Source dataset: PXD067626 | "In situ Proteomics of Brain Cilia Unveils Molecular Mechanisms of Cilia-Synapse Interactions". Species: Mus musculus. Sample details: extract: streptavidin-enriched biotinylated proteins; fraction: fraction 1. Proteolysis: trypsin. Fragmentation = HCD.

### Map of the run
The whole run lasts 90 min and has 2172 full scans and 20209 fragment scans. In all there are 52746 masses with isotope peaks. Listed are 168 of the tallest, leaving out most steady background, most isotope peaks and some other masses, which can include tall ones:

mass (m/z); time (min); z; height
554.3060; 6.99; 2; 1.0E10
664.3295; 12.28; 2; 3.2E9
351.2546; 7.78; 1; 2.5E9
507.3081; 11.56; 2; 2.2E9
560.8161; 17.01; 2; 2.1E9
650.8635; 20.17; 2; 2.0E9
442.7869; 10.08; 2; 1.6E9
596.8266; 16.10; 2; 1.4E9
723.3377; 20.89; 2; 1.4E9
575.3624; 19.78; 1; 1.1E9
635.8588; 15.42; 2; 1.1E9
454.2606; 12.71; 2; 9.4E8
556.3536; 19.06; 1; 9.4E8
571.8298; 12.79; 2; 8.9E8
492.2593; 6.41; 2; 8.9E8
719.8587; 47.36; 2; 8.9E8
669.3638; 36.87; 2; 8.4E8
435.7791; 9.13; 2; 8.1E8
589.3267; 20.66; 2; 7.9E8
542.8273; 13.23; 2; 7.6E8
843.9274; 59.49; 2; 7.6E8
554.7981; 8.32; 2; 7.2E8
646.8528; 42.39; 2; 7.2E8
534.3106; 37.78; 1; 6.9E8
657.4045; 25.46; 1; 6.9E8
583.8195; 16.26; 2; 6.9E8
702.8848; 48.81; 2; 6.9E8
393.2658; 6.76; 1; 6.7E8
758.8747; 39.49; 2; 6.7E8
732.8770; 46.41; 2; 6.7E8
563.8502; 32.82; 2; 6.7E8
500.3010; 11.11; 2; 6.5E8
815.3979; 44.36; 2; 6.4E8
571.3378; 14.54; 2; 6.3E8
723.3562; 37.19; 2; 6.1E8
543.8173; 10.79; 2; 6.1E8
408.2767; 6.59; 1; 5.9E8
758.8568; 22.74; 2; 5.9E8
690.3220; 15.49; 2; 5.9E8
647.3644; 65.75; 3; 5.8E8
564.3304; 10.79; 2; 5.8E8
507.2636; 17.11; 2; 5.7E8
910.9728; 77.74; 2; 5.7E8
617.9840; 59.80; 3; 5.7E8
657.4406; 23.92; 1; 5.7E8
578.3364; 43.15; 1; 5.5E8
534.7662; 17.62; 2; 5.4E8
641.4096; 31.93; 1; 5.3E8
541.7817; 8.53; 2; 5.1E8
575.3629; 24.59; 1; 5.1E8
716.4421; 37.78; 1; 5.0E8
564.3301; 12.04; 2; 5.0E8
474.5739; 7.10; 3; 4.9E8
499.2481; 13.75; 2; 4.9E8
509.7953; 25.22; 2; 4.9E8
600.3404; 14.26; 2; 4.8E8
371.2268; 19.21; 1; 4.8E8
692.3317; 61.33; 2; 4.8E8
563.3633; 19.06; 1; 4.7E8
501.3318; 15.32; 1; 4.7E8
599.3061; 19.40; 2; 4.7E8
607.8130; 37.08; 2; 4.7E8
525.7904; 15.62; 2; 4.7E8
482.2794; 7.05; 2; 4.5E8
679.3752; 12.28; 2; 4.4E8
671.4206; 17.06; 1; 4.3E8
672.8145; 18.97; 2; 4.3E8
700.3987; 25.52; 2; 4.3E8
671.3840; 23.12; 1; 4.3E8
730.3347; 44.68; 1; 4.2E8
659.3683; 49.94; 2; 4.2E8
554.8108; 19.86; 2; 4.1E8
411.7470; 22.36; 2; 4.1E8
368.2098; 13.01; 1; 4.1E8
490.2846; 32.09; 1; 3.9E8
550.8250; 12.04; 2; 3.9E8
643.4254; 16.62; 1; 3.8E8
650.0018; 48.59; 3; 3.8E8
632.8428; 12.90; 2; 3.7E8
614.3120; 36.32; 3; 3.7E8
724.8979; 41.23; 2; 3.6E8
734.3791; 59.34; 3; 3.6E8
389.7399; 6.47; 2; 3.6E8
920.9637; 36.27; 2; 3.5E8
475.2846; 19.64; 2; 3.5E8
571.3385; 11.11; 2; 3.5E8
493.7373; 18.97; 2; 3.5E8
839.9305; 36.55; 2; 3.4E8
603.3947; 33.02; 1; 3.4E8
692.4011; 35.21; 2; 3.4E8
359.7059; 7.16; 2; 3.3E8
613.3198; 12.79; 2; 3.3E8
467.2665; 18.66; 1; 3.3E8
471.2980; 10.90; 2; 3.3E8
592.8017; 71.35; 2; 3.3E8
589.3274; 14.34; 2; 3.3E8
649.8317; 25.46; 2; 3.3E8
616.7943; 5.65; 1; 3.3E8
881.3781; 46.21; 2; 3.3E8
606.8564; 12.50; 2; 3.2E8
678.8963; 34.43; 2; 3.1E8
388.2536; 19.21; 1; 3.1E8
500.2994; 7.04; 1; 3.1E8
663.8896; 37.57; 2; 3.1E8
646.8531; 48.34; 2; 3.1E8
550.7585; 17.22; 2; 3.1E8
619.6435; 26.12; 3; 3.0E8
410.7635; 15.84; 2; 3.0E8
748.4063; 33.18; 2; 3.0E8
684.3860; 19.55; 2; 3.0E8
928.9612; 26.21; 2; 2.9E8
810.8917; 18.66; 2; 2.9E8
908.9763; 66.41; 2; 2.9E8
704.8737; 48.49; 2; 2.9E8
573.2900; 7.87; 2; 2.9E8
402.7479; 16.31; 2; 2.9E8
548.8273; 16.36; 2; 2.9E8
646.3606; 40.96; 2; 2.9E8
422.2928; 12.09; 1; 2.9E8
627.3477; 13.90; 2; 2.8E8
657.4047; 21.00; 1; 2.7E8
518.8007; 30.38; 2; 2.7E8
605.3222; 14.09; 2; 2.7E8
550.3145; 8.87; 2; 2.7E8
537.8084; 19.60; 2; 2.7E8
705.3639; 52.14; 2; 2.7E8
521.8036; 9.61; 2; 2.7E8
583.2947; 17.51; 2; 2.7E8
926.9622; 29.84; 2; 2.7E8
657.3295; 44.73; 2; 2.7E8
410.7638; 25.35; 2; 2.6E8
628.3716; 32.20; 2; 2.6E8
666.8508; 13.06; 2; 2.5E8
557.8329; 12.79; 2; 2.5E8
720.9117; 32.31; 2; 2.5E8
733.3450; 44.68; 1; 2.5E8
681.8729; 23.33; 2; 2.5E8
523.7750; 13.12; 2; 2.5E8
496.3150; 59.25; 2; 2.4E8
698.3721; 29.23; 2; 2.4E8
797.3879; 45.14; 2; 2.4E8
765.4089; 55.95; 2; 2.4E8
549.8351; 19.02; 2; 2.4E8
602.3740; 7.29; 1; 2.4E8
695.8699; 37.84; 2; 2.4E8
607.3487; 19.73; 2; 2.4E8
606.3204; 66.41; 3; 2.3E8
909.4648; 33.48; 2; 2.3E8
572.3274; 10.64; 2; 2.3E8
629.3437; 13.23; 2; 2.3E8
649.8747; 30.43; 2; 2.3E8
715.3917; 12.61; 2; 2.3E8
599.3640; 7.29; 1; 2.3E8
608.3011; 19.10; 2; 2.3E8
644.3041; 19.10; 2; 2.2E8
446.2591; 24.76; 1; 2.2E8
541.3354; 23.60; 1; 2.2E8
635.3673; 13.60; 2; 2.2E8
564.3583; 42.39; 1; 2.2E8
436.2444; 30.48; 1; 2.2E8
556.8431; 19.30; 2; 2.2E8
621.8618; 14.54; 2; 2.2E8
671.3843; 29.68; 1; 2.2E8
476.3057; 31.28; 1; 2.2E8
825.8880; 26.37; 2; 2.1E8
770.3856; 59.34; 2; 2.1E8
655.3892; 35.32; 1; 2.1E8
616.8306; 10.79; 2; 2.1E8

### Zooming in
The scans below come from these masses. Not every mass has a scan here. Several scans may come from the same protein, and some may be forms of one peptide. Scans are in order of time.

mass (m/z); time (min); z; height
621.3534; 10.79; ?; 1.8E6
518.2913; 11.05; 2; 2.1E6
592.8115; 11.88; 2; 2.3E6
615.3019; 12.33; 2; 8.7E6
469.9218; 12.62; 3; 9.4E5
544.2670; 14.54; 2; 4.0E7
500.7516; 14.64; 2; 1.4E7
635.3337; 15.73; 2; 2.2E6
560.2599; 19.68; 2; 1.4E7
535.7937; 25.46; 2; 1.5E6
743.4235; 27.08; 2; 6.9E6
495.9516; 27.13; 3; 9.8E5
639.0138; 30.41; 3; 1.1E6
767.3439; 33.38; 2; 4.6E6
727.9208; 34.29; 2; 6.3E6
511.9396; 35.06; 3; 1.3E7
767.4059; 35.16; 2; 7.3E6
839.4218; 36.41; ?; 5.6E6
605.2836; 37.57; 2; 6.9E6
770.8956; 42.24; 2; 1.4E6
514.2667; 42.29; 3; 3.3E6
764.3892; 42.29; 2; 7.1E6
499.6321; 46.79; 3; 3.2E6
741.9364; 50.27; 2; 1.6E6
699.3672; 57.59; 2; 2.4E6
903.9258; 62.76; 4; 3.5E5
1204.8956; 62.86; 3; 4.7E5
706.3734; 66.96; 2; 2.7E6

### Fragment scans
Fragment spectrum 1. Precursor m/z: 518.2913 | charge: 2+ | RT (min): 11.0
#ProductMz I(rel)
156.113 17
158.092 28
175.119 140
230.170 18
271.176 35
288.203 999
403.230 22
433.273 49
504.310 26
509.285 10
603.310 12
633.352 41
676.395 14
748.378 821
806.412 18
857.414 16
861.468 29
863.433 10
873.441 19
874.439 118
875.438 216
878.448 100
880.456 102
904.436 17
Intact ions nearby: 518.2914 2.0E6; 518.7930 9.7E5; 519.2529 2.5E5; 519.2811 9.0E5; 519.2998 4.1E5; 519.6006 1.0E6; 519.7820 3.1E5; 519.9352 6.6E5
Best match: (tmtpro)-GAAEDLR
Estimated confidence: likely, 75%
Could also be: something unlisted - unlikely, 25%
Ion assignments: 175.119 -> y1, 288.203 -> y2, 403.230 -> y3, 603.310 -> y5, 433.273 -> b2, 504.310 -> b3, 633.352 -> b4, 748.378 -> b5, 861.468 -> b6, 158.092 -> y1-NH3, 271.176 -> y2-NH3, 509.285 -> precursor-H2O^2+

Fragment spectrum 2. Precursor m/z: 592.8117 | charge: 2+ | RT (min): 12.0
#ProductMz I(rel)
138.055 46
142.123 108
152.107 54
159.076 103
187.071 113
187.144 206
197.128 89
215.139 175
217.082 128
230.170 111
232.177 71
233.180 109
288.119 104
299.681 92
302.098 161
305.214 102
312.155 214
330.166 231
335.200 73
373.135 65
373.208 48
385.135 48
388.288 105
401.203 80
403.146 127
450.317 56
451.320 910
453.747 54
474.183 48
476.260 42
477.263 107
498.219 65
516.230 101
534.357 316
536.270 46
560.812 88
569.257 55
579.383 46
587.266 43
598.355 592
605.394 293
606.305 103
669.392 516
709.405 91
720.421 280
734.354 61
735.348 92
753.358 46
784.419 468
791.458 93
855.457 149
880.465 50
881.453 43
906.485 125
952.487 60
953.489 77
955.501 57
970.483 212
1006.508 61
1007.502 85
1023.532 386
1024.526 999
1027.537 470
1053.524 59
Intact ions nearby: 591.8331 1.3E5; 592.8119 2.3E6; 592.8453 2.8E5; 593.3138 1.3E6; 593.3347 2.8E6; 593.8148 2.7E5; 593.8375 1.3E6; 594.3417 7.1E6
Best match: LTDADAM(ox)K(tmtpro)
Estimated confidence: confident, 99%
Protein: ATP synthase F(1) complex subunit alpha, mitochondrial (Atp5f1a, Q03265)
Ion assignments: 451.320 -> y1, 598.355 -> y2, 669.392 -> y3, 784.419 -> y4, 855.457 -> y5, 970.483 -> y6, 536.270 -> y7^2+, 215.139 -> b2, 330.166 -> b3, 401.203 -> b4, 516.230 -> b5, 587.266 -> b6, 534.357 -> y2-CH4SO, 605.394 -> y3-CH4SO, 720.421 -> y4-CH4SO, 791.458 -> y5-CH4SO, 906.485 -> y6-CH4SO, 1053.524 -> y7-H2O, 197.128 -> b2-H2O, 312.155 -> b3-H2O, 498.219 -> b5-H2O, 569.257 -> b6-H2O, 187.144 -> a2, 373.208 -> a4, 560.812 -> precursor-CH4SO^2+, 159.076 -> int(DA-CO), 187.071 -> int(DA), 217.082 -> int(TD), 288.119 -> int(TDA), 302.098 -> int(DAD), 373.135 -> int(DADA), 403.146 -> int(TDAD), 305.214 -> intact tag

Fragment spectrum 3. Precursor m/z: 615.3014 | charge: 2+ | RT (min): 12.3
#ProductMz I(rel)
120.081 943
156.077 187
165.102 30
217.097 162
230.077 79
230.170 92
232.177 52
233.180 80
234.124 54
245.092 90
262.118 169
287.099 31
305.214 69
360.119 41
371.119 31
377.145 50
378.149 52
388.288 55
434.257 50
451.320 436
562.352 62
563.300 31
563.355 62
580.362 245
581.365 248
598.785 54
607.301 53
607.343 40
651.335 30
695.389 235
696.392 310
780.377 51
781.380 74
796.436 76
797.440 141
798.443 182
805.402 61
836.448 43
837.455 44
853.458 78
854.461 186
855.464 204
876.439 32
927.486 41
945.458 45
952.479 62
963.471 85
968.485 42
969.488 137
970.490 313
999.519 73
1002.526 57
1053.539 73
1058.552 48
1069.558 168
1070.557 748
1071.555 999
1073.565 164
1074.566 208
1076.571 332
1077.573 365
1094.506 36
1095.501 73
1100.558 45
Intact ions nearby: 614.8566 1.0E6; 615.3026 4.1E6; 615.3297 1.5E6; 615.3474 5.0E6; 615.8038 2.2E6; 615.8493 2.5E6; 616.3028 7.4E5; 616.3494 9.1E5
Best match: FNDGTDEK(tmtpro)
Estimated confidence: confident, 99%
Protein: ATP synthase F(1) complex subunit alpha, mitochondrial (Atp5f1a, Q03265)
Ion assignments: 451.320 -> y1, 580.362 -> y2, 695.389 -> y3, 796.436 -> y4, 853.458 -> y5, 968.485 -> y6, 262.118 -> b2, 377.145 -> b3, 562.352 -> y2-H2O, 245.092 -> b2-NH3, 360.119 -> b3-NH3, 234.124 -> a2, 287.099 -> int(NDG), 120.081 -> immonium F, 305.214 -> intact tag

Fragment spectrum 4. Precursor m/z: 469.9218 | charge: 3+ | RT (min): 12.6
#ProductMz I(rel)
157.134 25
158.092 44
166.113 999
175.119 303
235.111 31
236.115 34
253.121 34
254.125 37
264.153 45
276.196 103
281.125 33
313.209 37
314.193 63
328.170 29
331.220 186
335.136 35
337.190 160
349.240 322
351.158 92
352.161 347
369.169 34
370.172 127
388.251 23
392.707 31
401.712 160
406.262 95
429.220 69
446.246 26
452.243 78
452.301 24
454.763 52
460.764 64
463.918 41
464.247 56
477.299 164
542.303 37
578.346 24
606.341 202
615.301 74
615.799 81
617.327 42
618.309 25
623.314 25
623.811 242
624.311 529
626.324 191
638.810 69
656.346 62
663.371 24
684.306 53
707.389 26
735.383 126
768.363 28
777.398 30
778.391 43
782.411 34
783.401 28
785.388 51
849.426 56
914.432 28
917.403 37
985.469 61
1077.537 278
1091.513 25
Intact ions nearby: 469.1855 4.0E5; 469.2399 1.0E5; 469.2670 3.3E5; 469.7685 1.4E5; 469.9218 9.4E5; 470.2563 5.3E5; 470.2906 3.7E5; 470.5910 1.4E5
Best match: (tmtpro)-TAEENLDRR
Estimated confidence: confident, 99%
Protein: Glycerol-3-phosphate dehydrogenase, mitochondrial (Gpd2, Q64521)
Ion assignments: 175.119 -> y1, 331.220 -> y2, 166.113 -> y2^2+, 446.246 -> y3, 337.190 -> y5^2+, 401.712 -> y6^2+, 406.262 -> b1, 477.299 -> b2, 606.341 -> b3, 735.383 -> b4, 849.426 -> b5, 1077.537 -> b7, 617.327 -> b8^2+, 158.092 -> y1-NH3, 313.209 -> y2-H2O, 314.193 -> y2-NH3, 429.220 -> y3-NH3, 542.303 -> y4-NH3, 656.346 -> y5-NH3, 785.388 -> y6-NH3, 392.707 -> y6-H2O^2+, 914.432 -> y7-NH3, 985.469 -> y8-NH3, 578.346 -> a3, 707.389 -> a4, 463.918 -> precursor-H2O^3+, 464.247 -> precursor-NH3^3+

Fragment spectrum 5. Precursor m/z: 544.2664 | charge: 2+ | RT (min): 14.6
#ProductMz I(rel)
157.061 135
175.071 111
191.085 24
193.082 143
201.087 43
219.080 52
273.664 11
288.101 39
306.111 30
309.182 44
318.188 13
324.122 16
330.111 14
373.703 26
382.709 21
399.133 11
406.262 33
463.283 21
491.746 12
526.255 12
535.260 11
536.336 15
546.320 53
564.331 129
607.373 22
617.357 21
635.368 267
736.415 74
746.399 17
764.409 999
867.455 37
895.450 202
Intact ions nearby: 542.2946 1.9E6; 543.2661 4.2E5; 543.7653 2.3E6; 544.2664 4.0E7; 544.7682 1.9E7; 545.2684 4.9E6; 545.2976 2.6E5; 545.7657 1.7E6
Best match: (tmtpro)-TGTAEMSS
Estimated confidence: confident, 99%
Protein: ATP synthase F(1) complex subunit alpha, mitochondrial (Atp5f1a, Q03265)
Ion assignments: 193.082 -> y2, 324.122 -> y3, 406.262 -> b1, 463.283 -> b2, 564.331 -> b3, 635.368 -> b4, 764.409 -> b5, 895.450 -> b6, 175.071 -> y2-H2O, 306.111 -> y3-H2O, 546.320 -> b3-H2O, 617.357 -> b4-H2O, 746.399 -> b5-H2O, 536.336 -> a3, 607.373 -> a4, 736.415 -> a5, 867.455 -> a6, 535.260 -> precursor-H2O^2+, 191.085 -> int(MS-CO), 201.087 -> int(AE), 219.080 -> int(MS)

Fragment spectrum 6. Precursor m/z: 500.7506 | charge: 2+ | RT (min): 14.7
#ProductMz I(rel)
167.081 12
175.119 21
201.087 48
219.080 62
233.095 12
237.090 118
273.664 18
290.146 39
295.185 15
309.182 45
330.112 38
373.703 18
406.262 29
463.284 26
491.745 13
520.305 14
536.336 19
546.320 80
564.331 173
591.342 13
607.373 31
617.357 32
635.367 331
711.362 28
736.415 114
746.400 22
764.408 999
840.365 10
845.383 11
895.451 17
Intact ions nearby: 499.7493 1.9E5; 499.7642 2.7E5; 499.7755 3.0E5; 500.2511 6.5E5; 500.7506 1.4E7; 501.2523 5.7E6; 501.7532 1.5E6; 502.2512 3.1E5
Compared with scan 5, the neutral mass is about 87.03 Da lighter. Recurring here: that scan's b1, b2, b3, b4, b5 and b6. Shifted by that mass: that scan's y3 to 237.090 (y2 here).
Best match: (tmtpro)-TGTAEMS
Estimated confidence: confident, 99%
Protein: ATP synthase F(1) complex subunit alpha, mitochondrial (Atp5f1a, Q03265)
Ion assignments: 237.090 -> y2, 406.262 -> b1, 463.284 -> b2, 564.331 -> b3, 635.367 -> b4, 764.408 -> b5, 895.451 -> b6, 219.080 -> y2-H2O, 546.320 -> b3-H2O, 617.357 -> b4-H2O, 746.400 -> b5-H2O, 536.336 -> a3, 607.373 -> a4, 736.415 -> a5, 491.745 -> precursor-H2O^2+, 201.087 -> int(AE)

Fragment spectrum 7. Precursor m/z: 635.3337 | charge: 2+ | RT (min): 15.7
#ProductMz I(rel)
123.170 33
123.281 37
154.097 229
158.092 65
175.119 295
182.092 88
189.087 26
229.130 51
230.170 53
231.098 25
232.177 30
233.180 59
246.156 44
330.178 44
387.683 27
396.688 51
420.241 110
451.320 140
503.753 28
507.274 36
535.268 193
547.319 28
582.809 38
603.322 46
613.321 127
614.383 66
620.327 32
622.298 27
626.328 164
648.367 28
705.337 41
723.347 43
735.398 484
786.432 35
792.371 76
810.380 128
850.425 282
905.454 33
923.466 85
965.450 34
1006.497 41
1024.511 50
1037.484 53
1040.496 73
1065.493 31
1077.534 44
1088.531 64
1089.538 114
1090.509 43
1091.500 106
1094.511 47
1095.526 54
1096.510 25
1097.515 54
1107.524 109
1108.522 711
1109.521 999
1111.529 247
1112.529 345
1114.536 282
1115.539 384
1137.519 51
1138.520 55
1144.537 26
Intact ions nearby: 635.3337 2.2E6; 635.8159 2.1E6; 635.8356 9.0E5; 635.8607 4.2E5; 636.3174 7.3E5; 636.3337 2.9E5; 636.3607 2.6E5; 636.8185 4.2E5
Best match: (tmtpro)-DDSTSLTAR
Estimated confidence: confident, 99%
Protein: Myomegalin (Pde4dip, Q80YT7)
Ion assignments: 175.119 -> y1, 246.156 -> y2, 547.319 -> y5, 648.367 -> y6, 735.398 -> y7, 850.425 -> y8, 420.241 -> b1, 535.268 -> b2, 622.298 -> b3, 723.347 -> b4, 810.380 -> b5, 923.466 -> b6, 1024.511 -> b7, 158.092 -> y1-NH3, 229.130 -> y2-NH3, 330.178 -> y3-NH3, 705.337 -> b4-H2O, 792.371 -> b5-H2O, 905.454 -> b6-H2O, 1006.497 -> b7-H2O, 1077.534 -> b8-H2O, 507.274 -> a2, 626.328 -> precursor-H2O^2+

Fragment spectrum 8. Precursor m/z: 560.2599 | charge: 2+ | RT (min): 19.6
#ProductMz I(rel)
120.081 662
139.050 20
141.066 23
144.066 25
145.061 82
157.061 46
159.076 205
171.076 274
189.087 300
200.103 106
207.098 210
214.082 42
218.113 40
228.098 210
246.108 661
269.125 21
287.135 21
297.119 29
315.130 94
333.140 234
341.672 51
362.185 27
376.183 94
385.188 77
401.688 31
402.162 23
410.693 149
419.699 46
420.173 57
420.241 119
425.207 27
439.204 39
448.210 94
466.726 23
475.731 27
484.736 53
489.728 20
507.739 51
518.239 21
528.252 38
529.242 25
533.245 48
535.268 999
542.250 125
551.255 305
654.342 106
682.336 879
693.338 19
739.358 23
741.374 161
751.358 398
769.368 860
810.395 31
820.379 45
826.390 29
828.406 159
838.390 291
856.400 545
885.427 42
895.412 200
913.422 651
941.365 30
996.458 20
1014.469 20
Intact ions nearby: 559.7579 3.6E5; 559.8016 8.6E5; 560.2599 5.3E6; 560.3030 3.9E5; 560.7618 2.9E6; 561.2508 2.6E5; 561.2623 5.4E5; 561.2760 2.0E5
Best match: (tmtpro)-DDFSSGTS
Estimated confidence: confident, 99%
Protein: Glycerol-3-phosphate dehydrogenase, mitochondrial (Gpd2, Q64521)
Ion assignments: 207.098 -> y2, 420.241 -> b1, 535.268 -> b2, 682.336 -> b3, 769.368 -> b4, 856.400 -> b5, 913.422 -> b6, 1014.469 -> b7, 189.087 -> y2-H2O, 246.108 -> y3-H2O, 333.140 -> y4-H2O, 420.173 -> y5-H2O, 751.358 -> b4-H2O, 838.390 -> b5-H2O, 895.412 -> b6-H2O, 996.458 -> b7-H2O, 654.342 -> a3, 741.374 -> a4, 828.406 -> a5, 885.427 -> a6, 551.255 -> precursor-H2O^2+, 141.066 -> int(GT-H2O), 145.061 -> int(SG), 159.076 -> int(GT), 120.081 -> immonium F

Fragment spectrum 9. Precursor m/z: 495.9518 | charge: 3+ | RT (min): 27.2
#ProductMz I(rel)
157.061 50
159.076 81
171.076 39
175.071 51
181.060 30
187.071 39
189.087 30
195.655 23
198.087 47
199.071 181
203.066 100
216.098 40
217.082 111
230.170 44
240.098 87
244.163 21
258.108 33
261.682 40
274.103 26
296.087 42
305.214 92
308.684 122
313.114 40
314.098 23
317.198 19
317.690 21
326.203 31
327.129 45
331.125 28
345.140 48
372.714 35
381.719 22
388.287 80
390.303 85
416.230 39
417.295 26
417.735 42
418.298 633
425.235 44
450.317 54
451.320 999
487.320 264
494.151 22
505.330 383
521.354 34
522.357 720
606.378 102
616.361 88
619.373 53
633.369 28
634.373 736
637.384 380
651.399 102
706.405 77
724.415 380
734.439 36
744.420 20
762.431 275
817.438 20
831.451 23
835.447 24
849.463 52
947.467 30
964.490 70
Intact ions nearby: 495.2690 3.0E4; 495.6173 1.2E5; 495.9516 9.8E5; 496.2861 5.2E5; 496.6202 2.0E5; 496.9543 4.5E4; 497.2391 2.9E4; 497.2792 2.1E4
Best match: (tmtpro)-ISEQSDAK(tmtpro)
Estimated confidence: confident, 99%
Protein: ATP synthase F(1) complex subunit alpha, mitochondrial (Atp5f1a, Q03265)
Ion assignments: 451.320 -> y1, 522.357 -> y2, 261.682 -> y2^2+, 637.384 -> y3, 724.415 -> y4, 418.298 -> b1, 505.330 -> b2, 634.373 -> b3, 762.431 -> b4, 849.463 -> b5, 964.490 -> b6, 619.373 -> y3-H2O, 706.405 -> y4-H2O, 835.447 -> y5-NH3, 417.735 -> y5-H2O^2+, 487.320 -> b2-H2O, 616.361 -> b3-H2O, 744.420 -> b4-H2O, 831.451 -> b5-H2O, 947.467 -> b6-NH3, 390.303 -> a1, 606.378 -> a3, 734.439 -> a4, 159.076 -> int(DA-CO), 175.071 -> int(SD-CO), 187.071 -> int(DA), 189.087 -> int(SE-CO), 198.087 -> int(QS-H2O), 199.071 -> int(SE-H2O), 203.066 -> int(SD), 216.098 -> int(QS), 217.082 -> int(SE), 240.098 -> int(EQ-H2O), 258.108 -> int(EQ), 274.103 -> int(SDA), 313.114 -> int(QSD-H2O), 327.129 -> int(SEQ-H2O), 331.125 -> int(QSD), 345.140 -> int(SEQ), 305.214 -> intact tag

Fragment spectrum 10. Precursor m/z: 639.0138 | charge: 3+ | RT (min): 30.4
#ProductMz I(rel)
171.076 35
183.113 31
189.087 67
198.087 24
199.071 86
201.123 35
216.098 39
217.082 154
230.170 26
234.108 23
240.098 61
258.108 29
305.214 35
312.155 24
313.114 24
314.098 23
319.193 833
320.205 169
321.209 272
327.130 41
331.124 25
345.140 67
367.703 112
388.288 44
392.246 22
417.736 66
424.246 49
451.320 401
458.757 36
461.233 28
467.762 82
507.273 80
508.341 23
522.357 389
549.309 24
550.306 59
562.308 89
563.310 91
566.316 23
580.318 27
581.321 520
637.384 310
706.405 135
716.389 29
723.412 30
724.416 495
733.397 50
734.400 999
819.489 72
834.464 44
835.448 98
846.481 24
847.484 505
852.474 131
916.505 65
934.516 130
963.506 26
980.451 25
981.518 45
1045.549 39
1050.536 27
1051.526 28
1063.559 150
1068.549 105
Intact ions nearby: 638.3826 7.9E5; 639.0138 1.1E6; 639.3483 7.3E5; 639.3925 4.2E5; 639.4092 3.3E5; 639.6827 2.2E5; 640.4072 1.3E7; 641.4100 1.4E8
Compared with scan 9, this peptide measures about 429.19 Da heavier. Shared peaks include scan 9's y1, y2, y3 and y4. Moved by the same mass: that scan's b1 to 847.484 (b5 here), b2 to 934.516 (b6 here), b3 to 1063.559 (b7 here).
Best match: (tmtpro)-SDGK(ac)ISEQSDAK(tmtpro)
Estimated confidence: probable, 90%
Protein: ATP synthase F(1) complex subunit alpha, mitochondrial (Atp5f1a, Q03265)
Ion assignments: 451.320 -> y1, 522.357 -> y2, 637.384 -> y3, 319.193 -> y3^2+, 724.416 -> y4, 852.474 -> y5, 981.518 -> y6, 1068.549 -> y7, 392.246 -> b1, 507.273 -> b2, 734.400 -> b4, 367.703 -> b4^2+, 847.484 -> b5, 424.246 -> b5^2+, 934.516 -> b6, 467.762 -> b6^2+, 1063.559 -> b7, 706.405 -> y4-H2O, 834.464 -> y5-H2O, 835.448 -> y5-NH3, 417.736 -> y5-H2O^2+, 963.506 -> y6-H2O, 1050.536 -> y7-H2O, 1051.526 -> y7-NH3, 716.389 -> b4-H2O, 916.505 -> b6-H2O, 458.757 -> b6-H2O^2+, 1045.549 -> b7-H2O, 819.489 -> a5, 183.113 -> int(IS-H2O), 189.087 -> int(SE-CO), 198.087 -> int(QS-H2O), 199.071 -> int(SE-H2O), 201.123 -> int(IS), 216.098 -> int(QS), 217.082 -> int(SE), 240.098 -> int(EQ-H2O), 258.108 -> int(EQ), 313.114 -> int(QSD-H2O), 327.130 -> int(SEQ-H2O), 331.124 -> int(QSD), 345.140 -> int(SEQ), 305.214 -> intact tag

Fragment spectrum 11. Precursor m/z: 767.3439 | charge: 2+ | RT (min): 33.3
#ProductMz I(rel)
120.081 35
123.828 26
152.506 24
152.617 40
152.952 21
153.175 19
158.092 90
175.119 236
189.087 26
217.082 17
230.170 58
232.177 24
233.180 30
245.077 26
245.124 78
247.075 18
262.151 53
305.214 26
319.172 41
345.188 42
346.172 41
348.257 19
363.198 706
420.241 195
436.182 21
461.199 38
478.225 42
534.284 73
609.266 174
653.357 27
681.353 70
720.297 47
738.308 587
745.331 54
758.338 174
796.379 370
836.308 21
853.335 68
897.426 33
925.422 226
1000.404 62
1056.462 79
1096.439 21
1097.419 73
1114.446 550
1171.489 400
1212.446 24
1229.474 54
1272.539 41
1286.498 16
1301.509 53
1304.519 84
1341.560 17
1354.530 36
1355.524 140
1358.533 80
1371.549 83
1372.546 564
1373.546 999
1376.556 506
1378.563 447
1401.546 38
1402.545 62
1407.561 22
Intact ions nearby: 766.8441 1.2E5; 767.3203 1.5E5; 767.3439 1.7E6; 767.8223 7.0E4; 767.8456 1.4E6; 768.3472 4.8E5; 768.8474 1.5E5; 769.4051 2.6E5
Best match: (tmtpro)-DNFDEMDTSR
Estimated confidence: confident, 99%
Protein: Tubulin gamma-1 chain (Tubg1, P83887)
Ion assignments: 175.119 -> y1, 262.151 -> y2, 363.198 -> y3, 478.225 -> y4, 609.266 -> y5, 738.308 -> y6, 853.335 -> y7, 1000.404 -> y8, 1114.446 -> y9, 420.241 -> b1, 534.284 -> b2, 681.353 -> b3, 796.379 -> b4, 925.422 -> b5, 1056.462 -> b6, 1171.489 -> b7, 1272.539 -> b8, 158.092 -> y1-NH3, 245.124 -> y2-NH3, 345.188 -> y3-H2O, 346.172 -> y3-NH3, 461.199 -> y4-NH3, 720.297 -> y6-H2O, 836.308 -> y7-NH3, 1096.439 -> y9-H2O, 1097.419 -> y9-NH3, 1341.560 -> b9-H2O, 653.357 -> a3, 897.426 -> a5, 758.338 -> precursor-H2O^2+, 189.087 -> int(TS), 217.082 -> int(DT), 245.077 -> int(DE), 247.075 -> int(MD), 120.081 -> immonium F, 305.214 -> intact tag

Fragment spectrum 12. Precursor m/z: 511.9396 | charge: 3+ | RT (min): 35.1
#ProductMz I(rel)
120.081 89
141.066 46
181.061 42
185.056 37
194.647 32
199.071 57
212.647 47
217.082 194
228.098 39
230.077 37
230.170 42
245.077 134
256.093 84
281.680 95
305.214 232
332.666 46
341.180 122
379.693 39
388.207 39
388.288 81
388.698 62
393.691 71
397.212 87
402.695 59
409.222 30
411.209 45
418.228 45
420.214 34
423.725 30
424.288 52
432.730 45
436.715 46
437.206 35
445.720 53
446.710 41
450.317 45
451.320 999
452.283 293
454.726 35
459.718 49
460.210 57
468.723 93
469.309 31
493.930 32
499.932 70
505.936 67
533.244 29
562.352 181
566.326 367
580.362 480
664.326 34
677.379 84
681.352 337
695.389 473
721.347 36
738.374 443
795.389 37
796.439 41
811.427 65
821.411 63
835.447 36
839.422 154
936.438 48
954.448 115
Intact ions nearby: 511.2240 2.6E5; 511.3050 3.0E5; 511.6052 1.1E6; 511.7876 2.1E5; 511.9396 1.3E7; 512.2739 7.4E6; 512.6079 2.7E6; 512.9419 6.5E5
Relative to scan 3, this peptide measures about 304.21 Da heavier. Shared peaks include that scan's y1, y2, y3 and y4. Shifted by that mass: that scan's b2 to 566.326, b3 to 681.352.
Best match: (tmtpro)-FNDGTDEK(tmtpro)
Estimated confidence: confident, 99%
Protein: ATP synthase F(1) complex subunit alpha, mitochondrial (Atp5f1a, Q03265)
Ion assignments: 451.320 -> y1, 580.362 -> y2, 695.389 -> y3, 796.439 -> y4, 452.283 -> b1, 566.326 -> b2, 681.352 -> b3, 738.374 -> b4, 839.422 -> b5, 954.448 -> b6, 562.352 -> y2-H2O, 281.680 -> y2-H2O^2+, 677.379 -> y3-H2O, 835.447 -> y5-H2O, 418.228 -> y5-H2O^2+, 664.326 -> b3-NH3, 721.347 -> b4-NH3, 821.411 -> b5-H2O, 936.438 -> b6-H2O, 424.288 -> a1, 811.427 -> a5, 505.936 -> precursor-H2O^3+, 199.071 -> int(TD-H2O), 217.082 -> int(TD), 230.077 -> int(ND), 245.077 -> int(DE), 120.081 -> immonium F, 305.214 -> intact tag

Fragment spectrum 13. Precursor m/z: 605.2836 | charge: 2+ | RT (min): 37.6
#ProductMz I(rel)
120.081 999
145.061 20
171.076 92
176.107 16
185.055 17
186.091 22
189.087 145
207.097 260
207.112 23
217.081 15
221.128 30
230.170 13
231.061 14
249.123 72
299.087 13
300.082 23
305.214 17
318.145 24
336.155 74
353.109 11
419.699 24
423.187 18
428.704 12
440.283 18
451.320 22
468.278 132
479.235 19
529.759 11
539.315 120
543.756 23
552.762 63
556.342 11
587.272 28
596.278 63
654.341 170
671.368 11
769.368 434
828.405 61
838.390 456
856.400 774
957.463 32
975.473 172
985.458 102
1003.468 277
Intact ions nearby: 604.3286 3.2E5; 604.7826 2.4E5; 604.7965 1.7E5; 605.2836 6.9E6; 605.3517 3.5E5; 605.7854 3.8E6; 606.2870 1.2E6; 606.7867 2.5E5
Best match: (tmtpro)-YADDSFTS
Estimated confidence: confident, 99%
Protein: Ras-related protein Rab-3C (Rab3c, P62823)
Ion assignments: 207.097 -> y2, 468.278 -> b1, 539.315 -> b2, 654.341 -> b3, 769.368 -> b4, 856.400 -> b5, 1003.468 -> b6, 189.087 -> y2-H2O, 336.155 -> y3-H2O, 423.187 -> y4-H2O, 838.390 -> b5-H2O, 985.458 -> b6-H2O, 440.283 -> a1, 828.405 -> a5, 975.473 -> a6, 596.278 -> precursor-H2O^2+, 221.128 -> int(FT-CO), 231.061 -> int(DD), 249.123 -> int(FT), 120.081 -> immonium F, 305.214 -> intact tag

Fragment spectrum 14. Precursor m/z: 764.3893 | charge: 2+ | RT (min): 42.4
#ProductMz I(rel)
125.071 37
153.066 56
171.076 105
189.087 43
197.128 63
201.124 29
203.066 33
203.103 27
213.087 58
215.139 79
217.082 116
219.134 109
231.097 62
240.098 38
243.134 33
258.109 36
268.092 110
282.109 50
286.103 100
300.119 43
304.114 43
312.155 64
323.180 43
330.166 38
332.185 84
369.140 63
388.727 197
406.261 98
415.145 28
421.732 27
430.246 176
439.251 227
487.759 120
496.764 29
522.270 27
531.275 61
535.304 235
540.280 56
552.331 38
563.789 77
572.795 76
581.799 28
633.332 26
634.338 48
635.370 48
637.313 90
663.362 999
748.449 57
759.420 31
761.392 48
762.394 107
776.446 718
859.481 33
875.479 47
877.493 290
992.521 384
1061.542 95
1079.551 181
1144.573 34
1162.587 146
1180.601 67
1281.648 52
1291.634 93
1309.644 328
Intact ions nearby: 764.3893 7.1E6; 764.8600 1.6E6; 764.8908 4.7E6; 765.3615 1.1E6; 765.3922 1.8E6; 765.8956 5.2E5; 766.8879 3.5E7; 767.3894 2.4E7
Best match: (tmtpro)-TEQLTDSTEIS
Estimated confidence: confident, 99%
Protein: Glycerol-3-phosphate dehydrogenase, mitochondrial (Gpd2, Q64521)
Ion assignments: 219.134 -> y2, 406.261 -> b1, 535.304 -> b2, 663.362 -> b3, 776.446 -> b4, 877.493 -> b5, 992.521 -> b6, 1079.551 -> b7, 1180.601 -> b8, 1309.644 -> b9, 201.124 -> y2-H2O, 330.166 -> y3-H2O, 759.420 -> b4-NH3, 859.481 -> b5-H2O, 1061.542 -> b7-H2O, 1162.587 -> b8-H2O, 1291.634 -> b9-H2O, 635.370 -> a3, 748.449 -> a4, 1281.648 -> a9, 171.076 -> int(ST-H2O), 189.087 -> int(ST), 197.128 -> int(LT-H2O), 203.066 -> int(DS), 203.103 -> int(TE-CO), 213.087 -> int(TE-H2O), 215.139 -> int(LT), 217.082 -> int(TD), 231.097 -> int(TE), 240.098 -> int(EQ-H2O), 243.134 -> int(EI), 258.109 -> int(EQ), 286.103 -> int(TDS-H2O), 304.114 -> int(TDS)

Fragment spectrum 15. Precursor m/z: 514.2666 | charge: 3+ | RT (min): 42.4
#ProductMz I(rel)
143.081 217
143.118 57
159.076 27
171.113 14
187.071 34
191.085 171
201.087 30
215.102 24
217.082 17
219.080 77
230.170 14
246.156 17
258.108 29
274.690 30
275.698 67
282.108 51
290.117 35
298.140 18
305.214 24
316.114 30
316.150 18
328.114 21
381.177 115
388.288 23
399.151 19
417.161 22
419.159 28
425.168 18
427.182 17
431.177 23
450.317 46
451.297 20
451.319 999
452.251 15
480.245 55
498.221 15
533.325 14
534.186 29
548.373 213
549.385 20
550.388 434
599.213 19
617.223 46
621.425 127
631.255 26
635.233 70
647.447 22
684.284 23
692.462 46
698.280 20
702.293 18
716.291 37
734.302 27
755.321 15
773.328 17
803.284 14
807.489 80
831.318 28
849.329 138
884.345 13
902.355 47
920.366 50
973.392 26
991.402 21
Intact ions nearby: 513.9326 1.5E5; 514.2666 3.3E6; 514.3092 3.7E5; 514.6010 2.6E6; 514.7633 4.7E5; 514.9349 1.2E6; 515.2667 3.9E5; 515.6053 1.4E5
Best match: SMAEDTVDAAVK(tmtpro)
Estimated confidence: confident, 99%
Protein: Glycerol-3-phosphate dehydrogenase, mitochondrial (Gpd2, Q64521)
Ion assignments: 451.319 -> y1, 550.388 -> y2, 275.698 -> y2^2+, 621.425 -> y3, 692.462 -> y4, 807.489 -> y5, 219.080 -> b2, 290.117 -> b3, 419.159 -> b4, 534.186 -> b5, 635.233 -> b6, 734.302 -> b7, 849.329 -> b8, 920.366 -> b9, 991.402 -> b10, 617.223 -> b6-H2O, 716.291 -> b7-H2O, 831.318 -> b8-H2O, 902.355 -> b9-H2O, 973.392 -> b10-H2O, 191.085 -> a2, 143.081 -> int(AA), 143.118 -> int(AV-CO), 159.076 -> int(DA-CO), 171.113 -> int(AV), 187.071 -> int(DA), 201.087 -> int(AE), 215.102 -> int(VD), 217.082 -> int(DT), 258.108 -> int(DAA), 298.140 -> int(DTV-H2O), 316.114 -> int(AED), 316.150 -> int(DTV), 417.161 -> int(AEDT), 431.177 -> int(DTVD), 305.214 -> intact tag

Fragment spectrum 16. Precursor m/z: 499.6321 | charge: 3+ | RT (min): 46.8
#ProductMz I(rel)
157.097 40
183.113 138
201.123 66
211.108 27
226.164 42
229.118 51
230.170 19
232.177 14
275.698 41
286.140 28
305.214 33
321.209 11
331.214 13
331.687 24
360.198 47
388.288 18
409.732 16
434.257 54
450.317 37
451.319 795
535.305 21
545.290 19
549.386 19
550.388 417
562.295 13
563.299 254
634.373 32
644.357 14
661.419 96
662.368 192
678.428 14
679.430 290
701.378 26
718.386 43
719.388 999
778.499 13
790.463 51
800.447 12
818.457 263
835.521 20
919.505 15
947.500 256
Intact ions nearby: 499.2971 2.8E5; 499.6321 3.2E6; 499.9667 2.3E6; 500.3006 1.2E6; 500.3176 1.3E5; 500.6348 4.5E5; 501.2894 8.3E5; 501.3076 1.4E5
Best match: (tmtpro)-EEVGVEVK(tmtpro)
Estimated confidence: confident, 99%
Protein: F-box only protein 21 (Fbxo21, Q8VDH1)
Ion assignments: 451.319 -> y1, 226.164 -> y1^2+, 550.388 -> y2, 275.698 -> y2^2+, 679.430 -> y3, 778.499 -> y4, 835.521 -> y5, 434.257 -> b1, 563.299 -> b2, 662.368 -> b3, 719.388 -> b4, 818.457 -> b5, 947.500 -> b6, 661.419 -> y3-H2O, 331.214 -> y3-H2O^2+, 545.290 -> b2-H2O, 644.357 -> b3-H2O, 701.378 -> b4-H2O, 800.447 -> b5-H2O, 535.305 -> a2, 634.373 -> a3, 790.463 -> a5, 919.505 -> a6, 157.097 -> int(VG), 201.123 -> int(EV-CO), 211.108 -> int(EV-H2O), 229.118 -> int(EV), 286.140 -> int(EVG), 305.214 -> intact tag

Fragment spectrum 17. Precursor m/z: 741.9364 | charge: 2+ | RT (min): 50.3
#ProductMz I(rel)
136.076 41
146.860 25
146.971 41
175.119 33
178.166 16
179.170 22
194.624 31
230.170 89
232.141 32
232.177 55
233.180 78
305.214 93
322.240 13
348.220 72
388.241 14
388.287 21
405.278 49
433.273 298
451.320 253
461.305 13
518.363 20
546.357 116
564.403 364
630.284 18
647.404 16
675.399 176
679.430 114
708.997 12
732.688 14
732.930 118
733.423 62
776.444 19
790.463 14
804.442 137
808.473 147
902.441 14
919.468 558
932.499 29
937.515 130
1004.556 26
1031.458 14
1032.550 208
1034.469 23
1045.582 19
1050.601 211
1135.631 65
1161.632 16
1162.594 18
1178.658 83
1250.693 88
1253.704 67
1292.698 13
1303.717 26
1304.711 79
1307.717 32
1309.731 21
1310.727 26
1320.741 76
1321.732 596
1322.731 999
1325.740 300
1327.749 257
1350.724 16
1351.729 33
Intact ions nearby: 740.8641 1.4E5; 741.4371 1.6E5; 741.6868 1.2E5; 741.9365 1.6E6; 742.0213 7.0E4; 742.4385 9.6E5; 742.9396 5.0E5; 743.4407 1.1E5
Best match: (tmtpro)-QLEEDIK(tmtpro)
Estimated confidence: possible, 50%
Could also be: (tmtpro)-QLEEDLK(tmtpro) - possible, 50%
Protein: Protein DOP1B (Dop1b, Q3UHQ6) (or a close relative)
Ion assignments (first sequence): 451.320 -> y1, 564.403 -> y2, 679.430 -> y3, 808.473 -> y4, 937.515 -> y5, 1050.601 -> y6, 433.273 -> b1, 546.357 -> b2, 675.399 -> b3, 804.442 -> b4, 919.468 -> b5, 1032.550 -> b6, 790.463 -> y4-H2O, 902.441 -> b5-NH3, 405.278 -> a1, 518.363 -> a2, 647.404 -> a3, 776.444 -> a4, 1004.556 -> a6, 732.930 -> precursor-H2O^2+, 733.423 -> precursor-NH3^2+, 305.214 -> intact tag

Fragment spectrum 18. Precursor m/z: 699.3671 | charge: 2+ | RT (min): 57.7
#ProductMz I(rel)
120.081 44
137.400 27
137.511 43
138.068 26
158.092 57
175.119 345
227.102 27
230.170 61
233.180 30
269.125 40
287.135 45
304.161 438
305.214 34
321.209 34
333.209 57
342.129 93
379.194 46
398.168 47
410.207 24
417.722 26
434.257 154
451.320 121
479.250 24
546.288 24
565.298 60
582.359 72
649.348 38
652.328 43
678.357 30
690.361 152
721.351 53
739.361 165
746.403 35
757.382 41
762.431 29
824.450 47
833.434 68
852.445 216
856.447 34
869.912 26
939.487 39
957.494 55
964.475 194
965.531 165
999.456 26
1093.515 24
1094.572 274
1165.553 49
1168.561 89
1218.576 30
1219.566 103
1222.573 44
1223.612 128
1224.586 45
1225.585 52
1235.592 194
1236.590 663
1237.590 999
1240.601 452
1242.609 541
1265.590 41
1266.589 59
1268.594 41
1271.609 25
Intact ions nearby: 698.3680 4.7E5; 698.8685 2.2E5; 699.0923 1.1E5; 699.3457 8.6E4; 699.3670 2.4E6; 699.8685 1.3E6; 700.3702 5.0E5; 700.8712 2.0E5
Best match: (tmtpro)-EMSSILEER
Estimated confidence: confident, 99%
Protein: ATP synthase F(1) complex subunit alpha, mitochondrial (Atp5f1a, Q03265)
Ion assignments: 175.119 -> y1, 304.161 -> y2, 546.288 -> y4, 746.403 -> y6, 833.434 -> y7, 964.475 -> y8, 434.257 -> b1, 565.298 -> b2, 652.328 -> b3, 739.361 -> b4, 852.445 -> b5, 965.531 -> b6, 1094.572 -> b7, 1223.612 -> b8, 158.092 -> y1-NH3, 287.135 -> y2-NH3, 721.351 -> b4-H2O, 824.450 -> a5, 690.361 -> precursor-H2O^2+, 305.214 -> intact tag

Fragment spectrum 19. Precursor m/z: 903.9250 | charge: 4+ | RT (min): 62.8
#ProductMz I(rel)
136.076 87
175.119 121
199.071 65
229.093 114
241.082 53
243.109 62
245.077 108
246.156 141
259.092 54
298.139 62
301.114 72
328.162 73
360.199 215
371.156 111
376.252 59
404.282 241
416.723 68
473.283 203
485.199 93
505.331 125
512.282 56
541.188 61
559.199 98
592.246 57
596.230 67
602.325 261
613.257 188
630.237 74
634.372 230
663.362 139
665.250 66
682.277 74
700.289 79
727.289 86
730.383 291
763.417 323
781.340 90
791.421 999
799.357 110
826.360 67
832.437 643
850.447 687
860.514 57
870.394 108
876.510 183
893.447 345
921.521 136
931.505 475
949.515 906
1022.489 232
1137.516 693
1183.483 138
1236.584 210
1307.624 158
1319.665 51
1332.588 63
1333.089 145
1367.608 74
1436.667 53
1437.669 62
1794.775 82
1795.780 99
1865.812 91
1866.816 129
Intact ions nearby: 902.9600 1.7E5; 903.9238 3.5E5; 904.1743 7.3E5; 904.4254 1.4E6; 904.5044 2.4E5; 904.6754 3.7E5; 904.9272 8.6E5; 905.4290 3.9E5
Best match: (tmtpro)-VTEESVPSGENQSVAGGDEEAVDEYQELNAR
Estimated confidence: confident, 99%
Protein: a variant or close relative of Exocyst complex component 1 (Exoc1, Q8R3S6)
Ion assignments: 175.119 -> y1, 246.156 -> y2, 360.199 -> y3, 473.283 -> y4, 602.325 -> y5, 730.383 -> y6, 893.447 -> y7, 1022.489 -> y8, 1137.516 -> y9, 1236.584 -> y10, 1307.624 -> y11, 1436.667 -> y12, 1794.775 -> y16, 1865.812 -> y17, 1332.588 -> y25^2+, 404.282 -> b1, 505.331 -> b2, 634.372 -> b3, 763.417 -> b4, 850.447 -> b5, 949.515 -> b6, 1319.665 -> b10, 832.437 -> b5-H2O, 931.505 -> b6-H2O, 921.521 -> a6, 241.082 -> int(EE-H2O), 243.109 -> int(NQ), 245.077 -> int(DE), 259.092 -> int(EE), 301.114 -> int(GEN), 371.156 -> int(PSGE), 485.199 -> int(PSGEN), 613.257 -> int(PSGENQ), 136.076 -> immonium Y, 1333.089 -> y25^2+ 13C, 1437.669 -> y12 13C, 1795.780 -> y16 13C, 1866.816 -> y17 13C

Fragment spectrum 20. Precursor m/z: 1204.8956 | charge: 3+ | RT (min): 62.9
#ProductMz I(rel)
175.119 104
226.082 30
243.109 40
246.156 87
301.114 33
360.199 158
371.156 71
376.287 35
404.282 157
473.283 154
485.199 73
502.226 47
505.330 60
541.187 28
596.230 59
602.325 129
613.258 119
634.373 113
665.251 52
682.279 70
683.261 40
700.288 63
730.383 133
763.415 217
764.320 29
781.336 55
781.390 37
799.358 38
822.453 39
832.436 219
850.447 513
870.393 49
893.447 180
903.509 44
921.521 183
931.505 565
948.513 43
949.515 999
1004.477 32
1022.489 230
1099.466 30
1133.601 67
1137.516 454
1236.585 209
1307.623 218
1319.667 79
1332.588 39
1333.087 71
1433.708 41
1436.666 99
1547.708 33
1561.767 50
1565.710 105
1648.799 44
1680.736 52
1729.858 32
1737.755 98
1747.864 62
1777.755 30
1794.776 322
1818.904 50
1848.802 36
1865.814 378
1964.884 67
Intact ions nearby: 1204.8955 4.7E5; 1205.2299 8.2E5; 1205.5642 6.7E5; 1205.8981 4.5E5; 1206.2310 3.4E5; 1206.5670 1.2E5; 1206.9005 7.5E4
Same neutral mass as scan 19, at another charge and at about the same time. Shared peaks include that scan's y8, y9, y10, y11, y12, y16, y17 and y25^2+.
Best match: (tmtpro)-VTEESVPSGENQSVAGGDEEAVDEYQELNAR
Estimated confidence: confident, 99%
Protein: a variant or close relative of Exocyst complex component 1 (Exoc1, Q8R3S6)
Ion assignments: 175.119 -> y1, 246.156 -> y2, 360.199 -> y3, 473.283 -> y4, 602.325 -> y5, 730.383 -> y6, 893.447 -> y7, 1022.489 -> y8, 1137.516 -> y9, 1236.585 -> y10, 1307.623 -> y11, 1436.666 -> y12, 1565.710 -> y13, 1680.736 -> y14, 1737.755 -> y15, 1794.776 -> y16, 1865.814 -> y17, 1964.884 -> y18, 1332.588 -> y25^2+, 404.282 -> b1, 505.330 -> b2, 634.373 -> b3, 763.415 -> b4, 850.447 -> b5, 949.515 -> b6, 1133.601 -> b8, 1319.667 -> b10, 1433.708 -> b11, 1561.767 -> b12, 1648.799 -> b13, 1747.864 -> b14, 1818.904 -> b15, 1004.477 -> y8-H2O, 1547.708 -> y13-H2O, 1777.755 -> y16-NH3, 1848.802 -> y17-NH3, 832.436 -> b5-H2O, 931.505 -> b6-H2O, 1729.858 -> b14-H2O, 376.287 -> a1, 822.453 -> a5, 921.521 -> a6, 243.109 -> int(NQ), 301.114 -> int(GEN), 371.156 -> int(PSGE), 485.199 -> int(PSGEN), 613.258 -> int(PSGENQ), 1333.087 -> y25^2+ 13C

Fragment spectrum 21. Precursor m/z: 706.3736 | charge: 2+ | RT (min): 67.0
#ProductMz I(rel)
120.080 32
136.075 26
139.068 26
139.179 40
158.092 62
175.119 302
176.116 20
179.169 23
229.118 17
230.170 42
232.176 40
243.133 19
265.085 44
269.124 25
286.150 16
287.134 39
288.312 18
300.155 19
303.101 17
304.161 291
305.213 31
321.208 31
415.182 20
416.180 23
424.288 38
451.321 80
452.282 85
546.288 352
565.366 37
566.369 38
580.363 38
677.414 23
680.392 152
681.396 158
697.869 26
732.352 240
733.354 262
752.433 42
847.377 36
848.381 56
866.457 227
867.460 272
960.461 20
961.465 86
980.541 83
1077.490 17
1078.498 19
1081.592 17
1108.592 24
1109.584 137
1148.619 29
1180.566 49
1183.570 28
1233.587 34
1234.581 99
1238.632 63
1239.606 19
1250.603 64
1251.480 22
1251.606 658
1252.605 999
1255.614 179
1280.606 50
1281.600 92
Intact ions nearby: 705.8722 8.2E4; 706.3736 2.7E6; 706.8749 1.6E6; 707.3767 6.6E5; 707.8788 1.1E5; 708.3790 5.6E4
Best match: (tmtpro)-FLDADLEER
Estimated confidence: confident, 99%
Protein: Protein DOP1B (Dop1b, Q3UHQ6)
Ion assignments: 175.119 -> y1, 304.161 -> y2, 546.288 -> y4, 732.352 -> y6, 847.377 -> y7, 960.461 -> y8, 452.282 -> b1, 565.366 -> b2, 680.392 -> b3, 866.457 -> b5, 1108.592 -> b7, 158.092 -> y1-NH3, 286.150 -> y2-H2O, 287.134 -> y2-NH3, 416.180 -> y3-NH3, 424.288 -> a1, 300.155 -> int(LDA), 415.182 -> int(LDAD), 120.080 -> immonium F, 305.213 -> intact tag

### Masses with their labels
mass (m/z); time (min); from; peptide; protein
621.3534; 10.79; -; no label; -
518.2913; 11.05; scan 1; (tmtpro)-GAAEDLR (uncertain); -
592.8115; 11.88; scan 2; LTDADAM(ox)K(tmtpro); Atp5f1a
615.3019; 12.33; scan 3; FNDGTDEK(tmtpro); Atp5f1a
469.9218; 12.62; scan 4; (tmtpro)-TAEENLDRR; Gpd2
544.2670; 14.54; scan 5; (tmtpro)-TGTAEMSS; Atp5f1a
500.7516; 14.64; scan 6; (tmtpro)-TGTAEMS; Atp5f1a
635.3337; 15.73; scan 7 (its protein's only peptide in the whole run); (tmtpro)-DDSTSLTAR; Pde4dip (rests on one peptide)
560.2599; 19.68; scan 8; (tmtpro)-DDFSSGTS; Gpd2
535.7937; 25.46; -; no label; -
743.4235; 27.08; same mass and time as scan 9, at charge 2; (tmtpro)-ISEQSDAK(tmtpro); Atp5f1a
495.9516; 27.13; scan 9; (tmtpro)-ISEQSDAK(tmtpro); Atp5f1a
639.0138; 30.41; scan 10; (tmtpro)-SDGK(ac)ISEQSDAK(tmtpro); Atp5f1a
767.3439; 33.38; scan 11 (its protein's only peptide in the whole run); (tmtpro)-DNFDEMDTSR; Tubg1 (rests on one peptide)
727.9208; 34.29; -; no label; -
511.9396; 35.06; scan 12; (tmtpro)-FNDGTDEK(tmtpro); Atp5f1a
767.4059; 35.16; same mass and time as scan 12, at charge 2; (tmtpro)-FNDGTDEK(tmtpro); Atp5f1a
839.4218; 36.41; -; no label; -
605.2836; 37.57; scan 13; (tmtpro)-YADDSFTS; Rab3c
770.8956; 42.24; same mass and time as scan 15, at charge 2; SMAEDTVDAAVK(tmtpro); Gpd2
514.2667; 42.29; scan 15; SMAEDTVDAAVK(tmtpro); Gpd2
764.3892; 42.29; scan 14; (tmtpro)-TEQLTDSTEIS; Gpd2
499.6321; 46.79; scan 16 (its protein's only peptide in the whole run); (tmtpro)-EEVGVEVK(tmtpro); Fbxo21 (rests on one peptide)
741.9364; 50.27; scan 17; (tmtpro)-QLEEDIK(tmtpro) (I or L uncertain); Dop1b (or a close relative)
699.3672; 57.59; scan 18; (tmtpro)-EMSSILEER; Atp5f1a
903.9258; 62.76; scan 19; (tmtpro)-VTEESVPSGENQSVAGGDEEAVDEYQELNAR; a variant or close relative of Exoc1
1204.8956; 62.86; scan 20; (tmtpro)-VTEESVPSGENQSVAGGDEEAVDEYQELNAR; a variant or close relative of Exoc1
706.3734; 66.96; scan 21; (tmtpro)-FLDADLEER; Dop1b

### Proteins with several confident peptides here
- Scans 2, 3, 5, 6, 9, 10, 12 and 18: 7 peptides of ATP synthase F(1) complex subunit alpha, mitochondrial (Atp5f1a, Q03265). These scans cover residues 46-58, 232-239, 263-270 and 528-539 of its 553 residues.
- Scans 4, 8, 14 and 15: 4 peptides of Glycerol-3-phosphate dehydrogenase, mitochondrial (Gpd2, Q64521). These scans cover residues 101-108, 442-453, 609-619 and 707-715 of its 727 residues.
- Scans 17 and 21: 2 peptides of Protein DOP1B (Dop1b, Q3UHQ6). These scans cover residues 348-356 and 2103-2109 of its 2295 residues. 1 of the peptides could also come from a close relative.